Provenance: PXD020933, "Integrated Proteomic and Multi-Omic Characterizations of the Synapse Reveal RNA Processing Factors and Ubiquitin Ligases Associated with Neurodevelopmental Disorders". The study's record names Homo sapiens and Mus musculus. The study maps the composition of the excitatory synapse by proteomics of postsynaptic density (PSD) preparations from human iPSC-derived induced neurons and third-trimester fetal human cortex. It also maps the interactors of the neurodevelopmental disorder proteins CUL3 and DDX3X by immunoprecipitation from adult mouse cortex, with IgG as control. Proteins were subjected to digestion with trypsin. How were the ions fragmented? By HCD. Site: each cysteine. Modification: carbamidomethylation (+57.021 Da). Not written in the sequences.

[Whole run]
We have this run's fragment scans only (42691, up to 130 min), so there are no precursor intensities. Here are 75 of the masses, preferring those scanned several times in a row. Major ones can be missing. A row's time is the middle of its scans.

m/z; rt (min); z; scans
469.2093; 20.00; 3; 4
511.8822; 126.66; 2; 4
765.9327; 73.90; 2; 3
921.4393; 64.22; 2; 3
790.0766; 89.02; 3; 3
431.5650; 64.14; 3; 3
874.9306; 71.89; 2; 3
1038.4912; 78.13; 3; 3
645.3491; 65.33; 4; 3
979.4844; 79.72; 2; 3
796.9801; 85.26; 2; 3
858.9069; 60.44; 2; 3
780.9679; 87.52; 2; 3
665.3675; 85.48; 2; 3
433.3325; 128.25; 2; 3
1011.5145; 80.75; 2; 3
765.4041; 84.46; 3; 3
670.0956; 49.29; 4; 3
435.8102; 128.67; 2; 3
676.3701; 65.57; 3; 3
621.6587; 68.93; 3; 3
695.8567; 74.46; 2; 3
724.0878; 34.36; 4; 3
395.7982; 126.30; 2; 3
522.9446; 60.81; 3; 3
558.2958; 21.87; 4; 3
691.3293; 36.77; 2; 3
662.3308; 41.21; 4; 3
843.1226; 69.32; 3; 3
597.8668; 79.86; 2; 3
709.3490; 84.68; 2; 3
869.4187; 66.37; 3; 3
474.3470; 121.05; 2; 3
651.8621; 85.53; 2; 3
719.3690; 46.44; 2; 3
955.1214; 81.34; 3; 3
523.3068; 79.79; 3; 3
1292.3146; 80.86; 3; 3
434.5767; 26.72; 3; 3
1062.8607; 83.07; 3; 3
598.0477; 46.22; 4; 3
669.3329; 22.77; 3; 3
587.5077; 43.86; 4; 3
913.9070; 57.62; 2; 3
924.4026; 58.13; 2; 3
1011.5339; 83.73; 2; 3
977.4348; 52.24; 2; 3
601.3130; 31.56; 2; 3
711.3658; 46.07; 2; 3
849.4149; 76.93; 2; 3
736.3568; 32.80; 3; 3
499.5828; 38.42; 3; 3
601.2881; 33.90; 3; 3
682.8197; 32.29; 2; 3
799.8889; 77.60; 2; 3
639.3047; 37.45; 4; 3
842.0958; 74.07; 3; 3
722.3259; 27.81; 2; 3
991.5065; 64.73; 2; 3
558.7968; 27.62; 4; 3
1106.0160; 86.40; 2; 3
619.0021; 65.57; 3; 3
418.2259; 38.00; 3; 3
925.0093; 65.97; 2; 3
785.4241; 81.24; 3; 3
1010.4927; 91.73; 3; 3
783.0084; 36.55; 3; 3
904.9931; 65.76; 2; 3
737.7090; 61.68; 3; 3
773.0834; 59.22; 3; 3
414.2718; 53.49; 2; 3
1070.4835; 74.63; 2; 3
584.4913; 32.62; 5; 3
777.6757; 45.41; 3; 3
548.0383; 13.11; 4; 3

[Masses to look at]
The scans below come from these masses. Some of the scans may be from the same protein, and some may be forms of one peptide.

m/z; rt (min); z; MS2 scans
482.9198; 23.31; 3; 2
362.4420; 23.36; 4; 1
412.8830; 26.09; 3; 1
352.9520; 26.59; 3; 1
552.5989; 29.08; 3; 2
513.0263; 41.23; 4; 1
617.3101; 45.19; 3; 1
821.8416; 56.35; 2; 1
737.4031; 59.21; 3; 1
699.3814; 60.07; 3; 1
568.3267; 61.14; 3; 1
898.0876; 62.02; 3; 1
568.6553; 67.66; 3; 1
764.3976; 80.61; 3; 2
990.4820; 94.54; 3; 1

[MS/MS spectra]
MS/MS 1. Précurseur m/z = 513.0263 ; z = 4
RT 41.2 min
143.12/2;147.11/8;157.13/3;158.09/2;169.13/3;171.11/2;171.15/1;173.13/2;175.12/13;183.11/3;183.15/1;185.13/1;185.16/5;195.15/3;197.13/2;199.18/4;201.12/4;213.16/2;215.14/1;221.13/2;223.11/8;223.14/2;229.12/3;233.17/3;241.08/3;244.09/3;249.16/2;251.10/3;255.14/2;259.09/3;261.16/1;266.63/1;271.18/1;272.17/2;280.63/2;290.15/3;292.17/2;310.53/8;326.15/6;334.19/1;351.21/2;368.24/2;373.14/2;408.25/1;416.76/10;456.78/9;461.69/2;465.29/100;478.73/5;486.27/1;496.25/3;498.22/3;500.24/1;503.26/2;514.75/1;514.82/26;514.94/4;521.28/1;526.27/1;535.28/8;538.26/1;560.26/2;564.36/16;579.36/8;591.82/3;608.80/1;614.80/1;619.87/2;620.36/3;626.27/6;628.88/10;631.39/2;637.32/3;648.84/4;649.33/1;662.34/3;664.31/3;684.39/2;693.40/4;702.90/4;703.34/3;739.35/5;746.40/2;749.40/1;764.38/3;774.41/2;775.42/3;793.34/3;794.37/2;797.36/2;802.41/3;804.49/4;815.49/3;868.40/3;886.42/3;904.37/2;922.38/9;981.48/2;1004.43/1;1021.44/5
Candidates, best first:
1. YKNEEEEVVPPRPPLPR (confidence 99%)
Matched peaks: 175.12 (y1); 272.17 (y2); 579.36 (y5); 368.24 (y6(2+)); 416.76 (y7(2+)); 465.29 (y8(2+)); 310.53 (y8(3+)); 514.82 (y9(2+)); 564.36 (y10(2+)); 628.88 (y11(2+)); 693.40 (y12(2+)); 292.17 (b2); 793.34 (b6); 922.38 (b7); 461.69 (b7(2+)); 1021.44 (b8); 158.09 (y1-17); 255.14 (y2-17); 815.49 (y7-17); 408.25 (y7-17(2+)); 456.78 (y8-17(2+)); 619.87 (y11-18(2+)); 620.36 (y11-17(2+)); 684.39 (y12-18(2+)); 904.37 (b7-18); 1004.43 (b8-17); 169.13 (int. VP-28); 197.13 (int. VP); 201.12 (int. EV-28); 229.12 (int. EV); 241.08 (int. EE-18); 244.09 (int. NE); 259.09 (int. EE); 351.21 (int. PPR); 373.14 (int. NEE)

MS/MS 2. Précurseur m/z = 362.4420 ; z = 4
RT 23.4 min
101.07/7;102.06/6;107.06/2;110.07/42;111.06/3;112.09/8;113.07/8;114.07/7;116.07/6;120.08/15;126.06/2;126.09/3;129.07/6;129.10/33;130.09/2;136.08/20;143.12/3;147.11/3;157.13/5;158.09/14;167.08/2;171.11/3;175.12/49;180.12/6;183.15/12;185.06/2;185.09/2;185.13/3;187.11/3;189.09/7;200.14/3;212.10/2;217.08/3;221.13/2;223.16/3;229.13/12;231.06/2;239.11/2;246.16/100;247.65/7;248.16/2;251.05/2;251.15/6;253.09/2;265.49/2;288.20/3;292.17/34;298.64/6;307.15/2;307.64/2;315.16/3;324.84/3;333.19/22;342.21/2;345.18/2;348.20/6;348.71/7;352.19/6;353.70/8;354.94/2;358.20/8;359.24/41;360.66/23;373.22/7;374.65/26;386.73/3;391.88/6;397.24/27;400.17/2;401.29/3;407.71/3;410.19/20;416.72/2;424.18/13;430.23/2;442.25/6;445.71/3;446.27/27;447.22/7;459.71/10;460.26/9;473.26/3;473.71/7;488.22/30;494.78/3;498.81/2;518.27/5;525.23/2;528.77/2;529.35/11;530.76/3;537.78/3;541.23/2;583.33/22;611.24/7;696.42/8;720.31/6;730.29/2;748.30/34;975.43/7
Candidates, best first:
1. SEQHEHVAGLLAR (confidence 99%)
Matched peaks: 175.12 (y1); 246.16 (y2); 359.24 (y3); 180.12 (y3(2+)); 529.35 (y5); 217.08 (b2); 611.24 (b5); 748.30 (b6); 374.65 (b6(2+)); 424.18 (b7(2+)); 459.71 (b8(2+)); 975.43 (b9); 488.22 (b9(2+)); 158.09 (y1-17); 229.13 (y2-17); 342.21 (y3-17); 730.29 (b6-18); 189.09 (a2); 720.31 (a6); 129.07 (int. AG); 143.12 (int. VA-28); 157.13 (int. LA-28); 171.11 (int. VA); 185.13 (int. LA); 101.07 (imm Q); 102.06 (imm E); 110.07 (imm H); 112.09 (imm R-17)

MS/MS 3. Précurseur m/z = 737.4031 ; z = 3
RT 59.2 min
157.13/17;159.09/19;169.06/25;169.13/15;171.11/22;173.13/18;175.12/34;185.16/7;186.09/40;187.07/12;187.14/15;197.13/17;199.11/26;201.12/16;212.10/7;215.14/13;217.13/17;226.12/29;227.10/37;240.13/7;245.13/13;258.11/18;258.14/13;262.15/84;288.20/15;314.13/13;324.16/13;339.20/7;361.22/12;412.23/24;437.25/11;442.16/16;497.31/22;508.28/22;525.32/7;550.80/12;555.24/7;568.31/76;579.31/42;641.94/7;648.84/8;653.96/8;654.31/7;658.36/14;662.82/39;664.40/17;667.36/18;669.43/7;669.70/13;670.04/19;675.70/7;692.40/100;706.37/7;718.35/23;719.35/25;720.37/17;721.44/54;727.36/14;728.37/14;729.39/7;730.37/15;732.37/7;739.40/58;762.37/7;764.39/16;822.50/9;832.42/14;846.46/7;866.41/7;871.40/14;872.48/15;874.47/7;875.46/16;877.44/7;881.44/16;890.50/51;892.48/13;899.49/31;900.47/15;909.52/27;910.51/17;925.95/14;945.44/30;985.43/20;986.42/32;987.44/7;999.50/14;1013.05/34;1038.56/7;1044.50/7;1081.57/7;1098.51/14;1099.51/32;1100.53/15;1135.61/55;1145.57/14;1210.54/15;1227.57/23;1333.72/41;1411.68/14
Candidates, best first:
1. GQPPELAALPTPESTPVLHQK (confidence 99%)
Matched peaks: 412.23 (y3); 525.32 (y4); 721.44 (y6); 361.22 (y6(2+)); 909.52 (y8); 1038.56 (y9); 1135.61 (y10); 568.31 (y10(2+)); 1333.72 (y12); 667.36 (y12(2+)); 1013.05 (y19(2+)); 675.70 (y19(3+)); 186.09 (b2); 764.39 (b8); 258.14 (y2-17); 892.48 (y8-17); 658.36 (y12-18(2+)); 169.06 (b2-17); 314.13 (int. PES); 324.16 (int. PPE); 508.28 (int. PPELA); 579.31 (int. PPELAA)

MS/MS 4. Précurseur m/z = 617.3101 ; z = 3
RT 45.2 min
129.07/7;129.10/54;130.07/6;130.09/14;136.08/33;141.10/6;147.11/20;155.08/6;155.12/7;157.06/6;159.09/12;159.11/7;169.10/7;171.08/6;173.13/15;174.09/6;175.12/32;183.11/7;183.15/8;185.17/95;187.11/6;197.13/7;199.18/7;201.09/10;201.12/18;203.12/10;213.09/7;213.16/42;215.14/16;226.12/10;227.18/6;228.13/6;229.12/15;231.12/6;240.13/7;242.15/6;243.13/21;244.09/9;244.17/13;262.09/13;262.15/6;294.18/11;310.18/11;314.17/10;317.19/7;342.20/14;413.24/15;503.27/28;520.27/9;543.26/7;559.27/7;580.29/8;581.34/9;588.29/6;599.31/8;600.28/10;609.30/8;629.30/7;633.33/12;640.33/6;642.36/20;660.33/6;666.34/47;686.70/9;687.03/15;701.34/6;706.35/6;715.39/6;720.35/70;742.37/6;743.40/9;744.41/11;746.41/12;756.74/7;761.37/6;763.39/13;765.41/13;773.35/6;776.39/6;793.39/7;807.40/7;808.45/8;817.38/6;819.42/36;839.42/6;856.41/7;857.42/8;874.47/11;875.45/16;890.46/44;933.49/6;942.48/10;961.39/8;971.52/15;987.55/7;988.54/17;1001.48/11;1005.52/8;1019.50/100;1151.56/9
Candidates, best first:
1. IDVQDKGGSNAVYWAAR (confidence 99%)
Matched peaks: 175.12 (y1); 317.19 (y3); 503.27 (y4); 666.34 (y5); 765.41 (y6); 1151.56 (y11); 640.33 (y12(2+)); 229.12 (b2); 543.26 (b11(2+)); 819.42 (y7-17); 1019.50 (y9-18); 310.18 (b3-18); 201.12 (a2); 136.08 (imm Y); 159.09 (imm W)

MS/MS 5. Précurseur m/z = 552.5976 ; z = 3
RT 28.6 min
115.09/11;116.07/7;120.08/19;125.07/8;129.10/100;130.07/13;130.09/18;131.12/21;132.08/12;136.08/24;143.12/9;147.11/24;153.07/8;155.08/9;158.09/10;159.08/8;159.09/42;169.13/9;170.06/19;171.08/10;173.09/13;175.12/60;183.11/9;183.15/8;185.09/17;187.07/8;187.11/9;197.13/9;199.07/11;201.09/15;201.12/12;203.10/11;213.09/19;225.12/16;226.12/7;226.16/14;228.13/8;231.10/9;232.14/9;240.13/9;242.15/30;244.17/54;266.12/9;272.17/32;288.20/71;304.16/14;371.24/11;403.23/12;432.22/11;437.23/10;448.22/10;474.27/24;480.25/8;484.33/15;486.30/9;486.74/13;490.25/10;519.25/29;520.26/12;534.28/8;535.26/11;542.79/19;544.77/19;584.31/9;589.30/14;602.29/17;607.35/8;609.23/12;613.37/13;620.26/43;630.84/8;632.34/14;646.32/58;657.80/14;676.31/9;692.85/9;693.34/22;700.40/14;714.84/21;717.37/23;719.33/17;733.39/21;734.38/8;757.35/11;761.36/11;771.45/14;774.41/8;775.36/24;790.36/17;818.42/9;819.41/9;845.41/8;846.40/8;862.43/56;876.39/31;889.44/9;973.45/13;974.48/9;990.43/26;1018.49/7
Candidates, best first:
1. WIHQQSTEGDADIR (confidence 99%)
Matched peaks: 175.12 (y1); 288.20 (y2); 403.23 (y3); 474.27 (y4); 589.30 (y5); 646.32 (y6); 775.36 (y7); 437.23 (b3); 693.34 (b5); 158.09 (y1-17); 757.35 (y7-18); 272.17 (a2); 159.09 (imm W)
Probably co-isolated: LQETLSAADR/2 at m/z 552.29, with 242.15 (b2); 432.22 (y4); 519.25 (y5); 632.34 (y6); 733.39 (y7); 862.43 (y8)

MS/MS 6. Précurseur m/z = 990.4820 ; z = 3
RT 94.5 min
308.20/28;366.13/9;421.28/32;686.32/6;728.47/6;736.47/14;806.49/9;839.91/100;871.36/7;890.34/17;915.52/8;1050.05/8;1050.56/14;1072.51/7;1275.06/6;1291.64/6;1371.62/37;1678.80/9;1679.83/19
Candidates, best first:
1. SYDFTEQPPIIPPLPSDSSSLLCYSR (confidence 60%)
2. anything else (confidence 40%)
Matched peaks: 1072.51 (y9); 1371.62 (y12); 686.32 (y12(2+)); 1678.80 (y15); 839.91 (y15(2+)); 1050.05 (y19(2+)); 366.13 (b3); 871.36 (b7); 1291.64 (b11); 308.20 (int. PPI); 421.28 (int. PPII); 1050.56 (y19(2+)+i)

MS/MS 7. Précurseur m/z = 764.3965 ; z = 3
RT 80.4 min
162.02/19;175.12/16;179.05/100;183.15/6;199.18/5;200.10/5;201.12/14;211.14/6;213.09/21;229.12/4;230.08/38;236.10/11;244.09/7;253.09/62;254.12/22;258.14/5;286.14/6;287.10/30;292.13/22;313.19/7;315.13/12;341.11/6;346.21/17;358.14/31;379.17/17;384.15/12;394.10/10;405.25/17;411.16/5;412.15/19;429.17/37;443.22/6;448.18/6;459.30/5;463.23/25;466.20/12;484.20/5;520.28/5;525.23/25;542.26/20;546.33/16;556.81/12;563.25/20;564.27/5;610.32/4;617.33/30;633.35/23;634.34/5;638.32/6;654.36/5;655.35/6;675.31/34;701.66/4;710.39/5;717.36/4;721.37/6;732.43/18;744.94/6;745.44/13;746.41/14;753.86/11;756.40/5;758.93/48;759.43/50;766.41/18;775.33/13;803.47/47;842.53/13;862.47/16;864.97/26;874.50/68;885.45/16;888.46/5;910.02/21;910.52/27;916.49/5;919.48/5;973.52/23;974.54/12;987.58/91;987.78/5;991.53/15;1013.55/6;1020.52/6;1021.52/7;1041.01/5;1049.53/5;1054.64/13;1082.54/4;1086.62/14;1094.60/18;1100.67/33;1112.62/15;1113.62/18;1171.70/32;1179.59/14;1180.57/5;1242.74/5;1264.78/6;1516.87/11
Candidates, best first:
1. HDPLPDPLKVPPPLPDPSSIC (confidence 99%)
Matched peaks: 179.05 (y1); 292.13 (y2); 379.17 (y3); 466.20 (y4); 563.25 (y5); 775.33 (y7); 1082.54 (y10); 1179.59 (y11); 253.09 (b2); 463.23 (b4); 675.31 (b6); 885.45 (b8); 1013.55 (b9); 1112.62 (b10); 556.81 (b10(2+)); 1516.87 (b14); 758.93 (b14(2+)); 864.97 (b16(2+)); 448.18 (y4-18); 542.26 (b5-18); 1094.60 (b10-18); 991.53 (b19-18(2+)); 405.25 (int. PPPL); 484.20 (int. PDPSS); 520.28 (int. PLPDP); 617.33 (int. PPPLPD); 759.43 (b14(2+)+i); 1113.62 (b10+i)

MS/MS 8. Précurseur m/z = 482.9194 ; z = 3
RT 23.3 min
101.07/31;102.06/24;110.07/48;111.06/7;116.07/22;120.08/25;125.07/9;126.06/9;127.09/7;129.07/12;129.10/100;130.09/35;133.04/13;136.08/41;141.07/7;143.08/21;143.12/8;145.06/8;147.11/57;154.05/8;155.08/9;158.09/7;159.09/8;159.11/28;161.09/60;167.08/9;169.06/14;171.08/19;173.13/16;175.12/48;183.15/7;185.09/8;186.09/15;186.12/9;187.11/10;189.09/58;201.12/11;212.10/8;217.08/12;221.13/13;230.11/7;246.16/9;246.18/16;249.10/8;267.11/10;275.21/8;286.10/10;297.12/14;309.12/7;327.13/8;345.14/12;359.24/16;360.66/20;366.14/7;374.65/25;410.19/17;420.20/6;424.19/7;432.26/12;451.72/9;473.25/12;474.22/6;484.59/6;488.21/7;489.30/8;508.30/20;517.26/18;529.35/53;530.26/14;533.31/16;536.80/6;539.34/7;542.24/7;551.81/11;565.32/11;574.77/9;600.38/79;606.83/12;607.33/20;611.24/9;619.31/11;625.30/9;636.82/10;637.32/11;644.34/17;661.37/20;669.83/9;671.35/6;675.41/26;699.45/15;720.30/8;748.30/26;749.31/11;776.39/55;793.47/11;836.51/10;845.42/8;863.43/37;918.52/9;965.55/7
The same neutral mass as scan 2, at another charge and at about the same time. Shared peaks include that scan's b6, b6(2+), b7(2+), b9(2+), y1, y2, y3 and y5.
Candidates, best first:
1. SEQHEHVAGLLAR (confidence 99%)
Matched peaks: 175.12 (y1); 246.16 (y2); 359.24 (y3); 529.35 (y5); 600.38 (y6); 699.45 (y7); 836.51 (y8); 965.55 (y9); 551.81 (y10(2+)); 217.08 (b2); 345.14 (b3); 611.24 (b5); 748.30 (b6); 374.65 (b6(2+)); 424.19 (b7(2+)); 488.21 (b9(2+)); 636.82 (b12(2+)); 158.09 (y1-17); 606.83 (y11-18(2+)); 607.33 (y11-17(2+)); 671.35 (y12-18(2+)); 327.13 (b3-18); 297.12 (b5-18(2+)); 366.14 (b6-17(2+)); 189.09 (a2); 101.07 (imm Q); 102.06 (imm E); 110.07 (imm H); 637.32 (b12(2+)+i)

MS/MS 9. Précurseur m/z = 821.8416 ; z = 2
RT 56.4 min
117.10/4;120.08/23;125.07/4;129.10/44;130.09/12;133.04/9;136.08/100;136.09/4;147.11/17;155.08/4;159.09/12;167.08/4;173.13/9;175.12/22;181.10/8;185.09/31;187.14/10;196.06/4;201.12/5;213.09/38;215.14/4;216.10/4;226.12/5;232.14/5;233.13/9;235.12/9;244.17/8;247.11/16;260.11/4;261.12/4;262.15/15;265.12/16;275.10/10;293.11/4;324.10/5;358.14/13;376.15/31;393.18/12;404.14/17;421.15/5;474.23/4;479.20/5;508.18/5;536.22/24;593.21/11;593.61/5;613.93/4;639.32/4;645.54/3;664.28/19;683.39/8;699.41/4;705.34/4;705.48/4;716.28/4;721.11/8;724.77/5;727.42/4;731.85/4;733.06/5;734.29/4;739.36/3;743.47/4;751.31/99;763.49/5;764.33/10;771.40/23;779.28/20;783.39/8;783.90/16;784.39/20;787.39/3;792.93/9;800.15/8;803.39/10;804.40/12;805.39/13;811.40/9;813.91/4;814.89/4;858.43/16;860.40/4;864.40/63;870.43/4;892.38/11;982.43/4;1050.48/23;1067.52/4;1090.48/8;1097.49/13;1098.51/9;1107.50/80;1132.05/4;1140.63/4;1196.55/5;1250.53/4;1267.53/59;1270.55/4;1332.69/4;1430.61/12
Candidates, best first:
1. DPYCGWLSQGSCGR (confidence 99%)
Matched peaks: 175.12 (y1); 232.14 (y2); 479.20 (y4); 536.22 (y5); 664.28 (y6); 751.31 (y7); 864.40 (y8); 1050.48 (y9); 1107.50 (y10); 1267.53 (y11); 1430.61 (y12); 764.33 (y13(2+)); 213.09 (b2); 376.15 (b3); 593.21 (b5); 779.28 (b6); 892.38 (b7); 734.29 (y7-17); 1090.48 (y10-17); 358.14 (b3-18); 185.09 (a2); 173.13 (int. LS-28); 201.12 (int. LS); 216.10 (int. SQ); 233.13 (int. PY-28); 261.12 (int. PY); 324.10 (int. YC); 404.14 (int. CGW); 421.15 (int. PYC); 133.04 (imm C(cam)); 136.08 (imm Y); 159.09 (imm W)

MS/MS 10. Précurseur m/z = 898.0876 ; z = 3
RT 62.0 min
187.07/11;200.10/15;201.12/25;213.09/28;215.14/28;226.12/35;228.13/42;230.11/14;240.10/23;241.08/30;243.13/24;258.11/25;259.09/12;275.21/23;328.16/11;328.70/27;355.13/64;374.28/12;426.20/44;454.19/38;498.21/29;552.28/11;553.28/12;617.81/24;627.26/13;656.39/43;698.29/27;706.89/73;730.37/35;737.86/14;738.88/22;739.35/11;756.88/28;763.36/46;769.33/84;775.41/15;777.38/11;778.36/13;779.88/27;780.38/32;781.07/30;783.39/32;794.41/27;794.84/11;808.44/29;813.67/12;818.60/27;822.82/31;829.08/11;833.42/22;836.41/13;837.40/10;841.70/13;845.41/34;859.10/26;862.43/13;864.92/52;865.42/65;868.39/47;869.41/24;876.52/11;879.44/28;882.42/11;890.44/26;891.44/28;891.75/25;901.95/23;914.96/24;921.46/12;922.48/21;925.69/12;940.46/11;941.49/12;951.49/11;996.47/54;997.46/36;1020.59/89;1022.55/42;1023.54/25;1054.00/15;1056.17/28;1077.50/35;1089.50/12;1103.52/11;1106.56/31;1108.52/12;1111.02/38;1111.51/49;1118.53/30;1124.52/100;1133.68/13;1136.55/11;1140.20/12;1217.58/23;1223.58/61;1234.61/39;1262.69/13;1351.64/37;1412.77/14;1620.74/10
Candidates, best first:
1. QENVDDYYDTGEELGSGQFAVVKK selected as M+1 (confidence 85%)
2. anything else (confidence 15%)
Matched peaks: 275.21 (y2); 374.28 (y3); 876.52 (y8); 1020.59 (y10); 1133.68 (y11); 1262.69 (y12); 775.41 (y15(2+)); 1111.02 (y20(2+)); 1217.58 (y22(2+)); 258.11 (b2); 240.10 (b2-18); 241.08 (b2-17); 355.13 (b3-17); 454.19 (b4-17); 230.11 (a2); 891.75 (parent-18(3+))

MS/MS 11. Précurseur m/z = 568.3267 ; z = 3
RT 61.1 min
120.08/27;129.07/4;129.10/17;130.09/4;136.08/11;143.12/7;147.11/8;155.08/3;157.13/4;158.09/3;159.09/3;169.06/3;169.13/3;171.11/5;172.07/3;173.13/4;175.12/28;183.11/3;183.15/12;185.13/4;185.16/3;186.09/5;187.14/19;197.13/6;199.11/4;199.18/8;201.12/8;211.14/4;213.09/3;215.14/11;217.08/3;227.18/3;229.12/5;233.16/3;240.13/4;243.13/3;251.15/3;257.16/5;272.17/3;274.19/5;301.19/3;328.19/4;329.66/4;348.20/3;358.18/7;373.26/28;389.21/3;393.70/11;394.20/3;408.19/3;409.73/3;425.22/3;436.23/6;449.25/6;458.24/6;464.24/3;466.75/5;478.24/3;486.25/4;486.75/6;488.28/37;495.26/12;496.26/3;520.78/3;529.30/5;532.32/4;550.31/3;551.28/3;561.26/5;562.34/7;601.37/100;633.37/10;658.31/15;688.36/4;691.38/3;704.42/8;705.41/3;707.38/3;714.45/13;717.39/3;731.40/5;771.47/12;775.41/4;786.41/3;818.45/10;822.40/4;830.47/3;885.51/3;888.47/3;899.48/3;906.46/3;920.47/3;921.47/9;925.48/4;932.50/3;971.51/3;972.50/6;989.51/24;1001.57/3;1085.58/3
Candidates, best first:
1. TPLHLAANNGILDVVR (confidence 99%)
Matched peaks: 175.12 (y1); 274.19 (y2); 373.26 (y3); 488.28 (y4); 601.37 (y5); 301.19 (y5(2+)); 714.45 (y6); 771.47 (y7); 885.51 (y8); 199.11 (b2); 449.25 (b4); 562.34 (b5); 633.37 (b6); 704.42 (b7); 818.45 (b8); 409.73 (b8(2+)); 932.50 (b9); 466.75 (b9(2+)); 989.51 (b10); 495.26 (b10(2+)); 158.09 (y1-17); 257.16 (y2-17); 458.24 (b9-17(2+)); 971.51 (b10-18); 972.50 (b10-17); 486.25 (b10-18(2+)); 486.75 (b10-17(2+)); 1085.58 (b11-17); 171.11 (a2); 157.13 (int. LA-28); 172.07 (int. NG); 183.15 (int. PL-28); 185.13 (int. LA); 186.09 (int. AN); 199.18 (int. IL-28); 201.12 (int. LD-28); 211.14 (int. PL); 227.18 (int. IL); 229.12 (int. LD); 251.15 (int. LH); 328.19 (int. LDV); 348.20 (int. PLH); 532.32 (int. PLHLA)

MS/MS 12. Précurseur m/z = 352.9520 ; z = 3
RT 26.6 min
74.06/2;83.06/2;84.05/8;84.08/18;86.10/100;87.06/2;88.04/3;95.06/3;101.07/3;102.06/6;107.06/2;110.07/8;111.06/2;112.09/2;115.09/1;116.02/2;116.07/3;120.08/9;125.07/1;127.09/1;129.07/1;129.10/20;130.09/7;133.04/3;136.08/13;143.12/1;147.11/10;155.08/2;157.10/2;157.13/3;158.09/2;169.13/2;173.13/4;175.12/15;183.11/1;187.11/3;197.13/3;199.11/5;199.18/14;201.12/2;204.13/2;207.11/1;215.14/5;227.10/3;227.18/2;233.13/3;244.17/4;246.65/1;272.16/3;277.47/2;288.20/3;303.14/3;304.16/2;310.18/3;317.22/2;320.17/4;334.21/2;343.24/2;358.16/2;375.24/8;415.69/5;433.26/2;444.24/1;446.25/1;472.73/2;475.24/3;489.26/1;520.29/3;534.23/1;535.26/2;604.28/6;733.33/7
Candidates, best first: unassigned

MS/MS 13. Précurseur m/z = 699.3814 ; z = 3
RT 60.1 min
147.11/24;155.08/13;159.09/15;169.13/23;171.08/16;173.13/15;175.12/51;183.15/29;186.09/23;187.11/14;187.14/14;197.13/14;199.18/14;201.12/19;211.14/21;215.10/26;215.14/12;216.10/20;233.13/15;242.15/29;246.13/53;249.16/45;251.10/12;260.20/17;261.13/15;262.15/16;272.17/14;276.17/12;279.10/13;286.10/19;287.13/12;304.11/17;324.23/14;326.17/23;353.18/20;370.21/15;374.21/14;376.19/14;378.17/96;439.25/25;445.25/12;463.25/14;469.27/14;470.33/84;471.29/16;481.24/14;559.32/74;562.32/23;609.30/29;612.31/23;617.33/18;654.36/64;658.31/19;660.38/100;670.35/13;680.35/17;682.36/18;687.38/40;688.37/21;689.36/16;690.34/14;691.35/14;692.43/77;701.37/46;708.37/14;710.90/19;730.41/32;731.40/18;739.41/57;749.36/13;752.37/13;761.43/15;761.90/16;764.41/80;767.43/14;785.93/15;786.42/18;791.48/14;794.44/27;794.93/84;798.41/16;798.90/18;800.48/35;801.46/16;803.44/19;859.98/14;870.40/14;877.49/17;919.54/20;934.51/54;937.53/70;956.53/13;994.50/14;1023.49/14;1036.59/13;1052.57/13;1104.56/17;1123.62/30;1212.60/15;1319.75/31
Candidates, best first:
1. VDYIQGTPVSVHLQPSLSR (confidence 90%)
Matched peaks: 175.12 (y1); 262.15 (y2); 559.32 (y5); 687.38 (y6); 937.53 (y8); 469.27 (y8(2+)); 1036.59 (y9); 1123.62 (y10); 562.32 (y10(2+)); 1319.75 (y12); 660.38 (y12(2+)); 710.90 (y13(2+)); 739.41 (y14(2+)); 803.44 (y15(2+)); 859.98 (y16(2+)); 215.10 (b2); 378.17 (b3); 445.25 (y4-17); 670.35 (y6-17); 730.41 (y14-18(2+)); 794.44 (y15-18(2+)); 794.93 (y15-17(2+)); 658.31 (b6-18); 187.11 (a2); 287.13 (int. QGT)

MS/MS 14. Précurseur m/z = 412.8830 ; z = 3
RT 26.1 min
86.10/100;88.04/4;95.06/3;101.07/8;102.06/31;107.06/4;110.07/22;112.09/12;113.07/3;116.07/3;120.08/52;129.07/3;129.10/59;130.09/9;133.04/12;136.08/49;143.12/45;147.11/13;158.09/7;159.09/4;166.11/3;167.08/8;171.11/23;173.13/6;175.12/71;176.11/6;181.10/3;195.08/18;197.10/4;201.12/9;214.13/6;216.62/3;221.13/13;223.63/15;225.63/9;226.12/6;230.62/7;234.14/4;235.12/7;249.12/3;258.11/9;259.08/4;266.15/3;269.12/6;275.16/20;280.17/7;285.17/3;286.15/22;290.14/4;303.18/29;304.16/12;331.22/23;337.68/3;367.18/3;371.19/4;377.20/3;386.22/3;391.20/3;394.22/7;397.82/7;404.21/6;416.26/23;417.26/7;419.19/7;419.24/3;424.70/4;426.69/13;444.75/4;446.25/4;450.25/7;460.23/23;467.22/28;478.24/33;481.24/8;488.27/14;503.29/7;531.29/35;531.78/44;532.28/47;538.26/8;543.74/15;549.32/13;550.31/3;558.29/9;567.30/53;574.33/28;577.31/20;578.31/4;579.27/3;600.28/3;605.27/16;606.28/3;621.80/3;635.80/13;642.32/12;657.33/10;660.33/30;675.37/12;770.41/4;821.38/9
Candidates, best first:
1. GRYTVEDIQR (confidence 99%)
Matched peaks: 175.12 (y1); 303.18 (y2); 416.26 (y3); 531.29 (y4); 660.33 (y5); 214.13 (b2); 377.20 (b3); 478.24 (b4); 577.31 (b5); 821.38 (b7); 158.09 (y1-17); 285.17 (y2-18); 286.15 (y2-17); 642.32 (y5-18); 197.10 (b2-17); 460.23 (b4-18); 230.62 (b4-18(2+)); 450.25 (a4); 549.32 (a5); 86.10 (imm L/I); 88.04 (imm D); 101.07 (imm Q); 102.06 (imm E); 112.09 (imm R-17); 136.08 (imm Y)

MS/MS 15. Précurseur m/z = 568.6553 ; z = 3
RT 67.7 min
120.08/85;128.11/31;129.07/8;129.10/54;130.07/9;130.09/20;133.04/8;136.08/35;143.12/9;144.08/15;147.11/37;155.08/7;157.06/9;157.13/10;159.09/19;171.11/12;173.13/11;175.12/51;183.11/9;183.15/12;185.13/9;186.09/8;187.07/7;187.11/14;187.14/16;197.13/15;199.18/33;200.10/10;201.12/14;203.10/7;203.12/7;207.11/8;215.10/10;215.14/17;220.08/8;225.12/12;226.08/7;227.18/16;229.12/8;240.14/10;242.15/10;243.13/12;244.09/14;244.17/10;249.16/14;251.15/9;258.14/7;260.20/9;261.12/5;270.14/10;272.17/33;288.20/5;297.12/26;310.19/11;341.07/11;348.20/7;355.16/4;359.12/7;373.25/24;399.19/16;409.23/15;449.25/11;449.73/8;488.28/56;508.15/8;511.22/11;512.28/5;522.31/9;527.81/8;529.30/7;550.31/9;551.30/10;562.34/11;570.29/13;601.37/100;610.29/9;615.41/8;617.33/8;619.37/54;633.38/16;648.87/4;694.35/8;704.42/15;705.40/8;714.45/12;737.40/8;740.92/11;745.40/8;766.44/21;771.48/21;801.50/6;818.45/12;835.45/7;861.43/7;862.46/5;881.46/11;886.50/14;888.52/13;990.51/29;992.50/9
Relative to scan 11, the neutral mass is about 0.99 Da heavier. The peaks in common include scan 11's b7, b8, y1, y3, y4, y5, y6 and y7. Moved by the same mass: scan 11's b10 to 990.51, y8 to 886.50.
Candidates, best first:
1. TPLHLAANN(deam)GILDVVR (confidence 98%)
Matched peaks: 175.12 (y1); 373.25 (y3); 488.28 (y4); 601.37 (y5); 714.45 (y6); 771.48 (y7); 886.50 (y8); 449.25 (b4); 562.34 (b5); 633.38 (b6); 704.42 (b7); 818.45 (b8); 990.51 (b10); 171.11 (a2); 348.20 (int. PLH)

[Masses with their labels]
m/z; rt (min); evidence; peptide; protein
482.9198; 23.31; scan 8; SEQHEHVAGLLAR; DAPK1
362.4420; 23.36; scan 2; SEQHEHVAGLLAR; DAPK1
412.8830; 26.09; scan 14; GRYTVEDIQR; DAPK1
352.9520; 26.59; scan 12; not assigned; -
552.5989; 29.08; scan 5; WIHQQSTEGDADIR; DAPK1
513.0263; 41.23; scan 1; YKNEEEEVVPPRPPLPR; PLEKHA5 (or a close relative)
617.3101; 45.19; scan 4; IDVQDKGGSNAVYWAAR; DAPK1
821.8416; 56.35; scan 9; DPYCGWLSQGSCGR; SEMA6D
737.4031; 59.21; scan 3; GQPPELAALPTPESTPVLHQK; SEMA6D
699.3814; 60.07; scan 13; VDYIQGTPVSVHLQPSLSR; SEMA6D
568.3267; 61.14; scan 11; TPLHLAANNGILDVVR; DAPK1
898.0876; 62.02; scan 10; QENVDDYYDTGEELGSGQFAVVKK selected as M+1; DAPK1
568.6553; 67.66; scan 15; TPLHLAANN(deam)GILDVVR; DAPK1
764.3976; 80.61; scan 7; HDPLPDPLKVPPPLPDPSSIC; MAP1S
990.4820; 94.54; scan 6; SYDFTEQPPIIPPLPSDSSSLLCYSR (uncertain); PLEKHA5 (or a close relative), if the peptide is right

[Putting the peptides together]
- Scans 2, 4, 5, 8, 10, 11, 14 and 15: 6 peptides of Death-associated protein kinase 1 (DAPK1, P53355). These scans cover residues 6-29, 405-421, 612-627, 652-664, 1062-1071 and 1155-1168 of its 1430 residues.
- Scans 3, 9 and 13: 3 peptides of Semaphorin-6D (SEMA6D, Q8NFY4). These scans cover residues 530-543, 763-783 and 1009-1027 of its 1073 residues.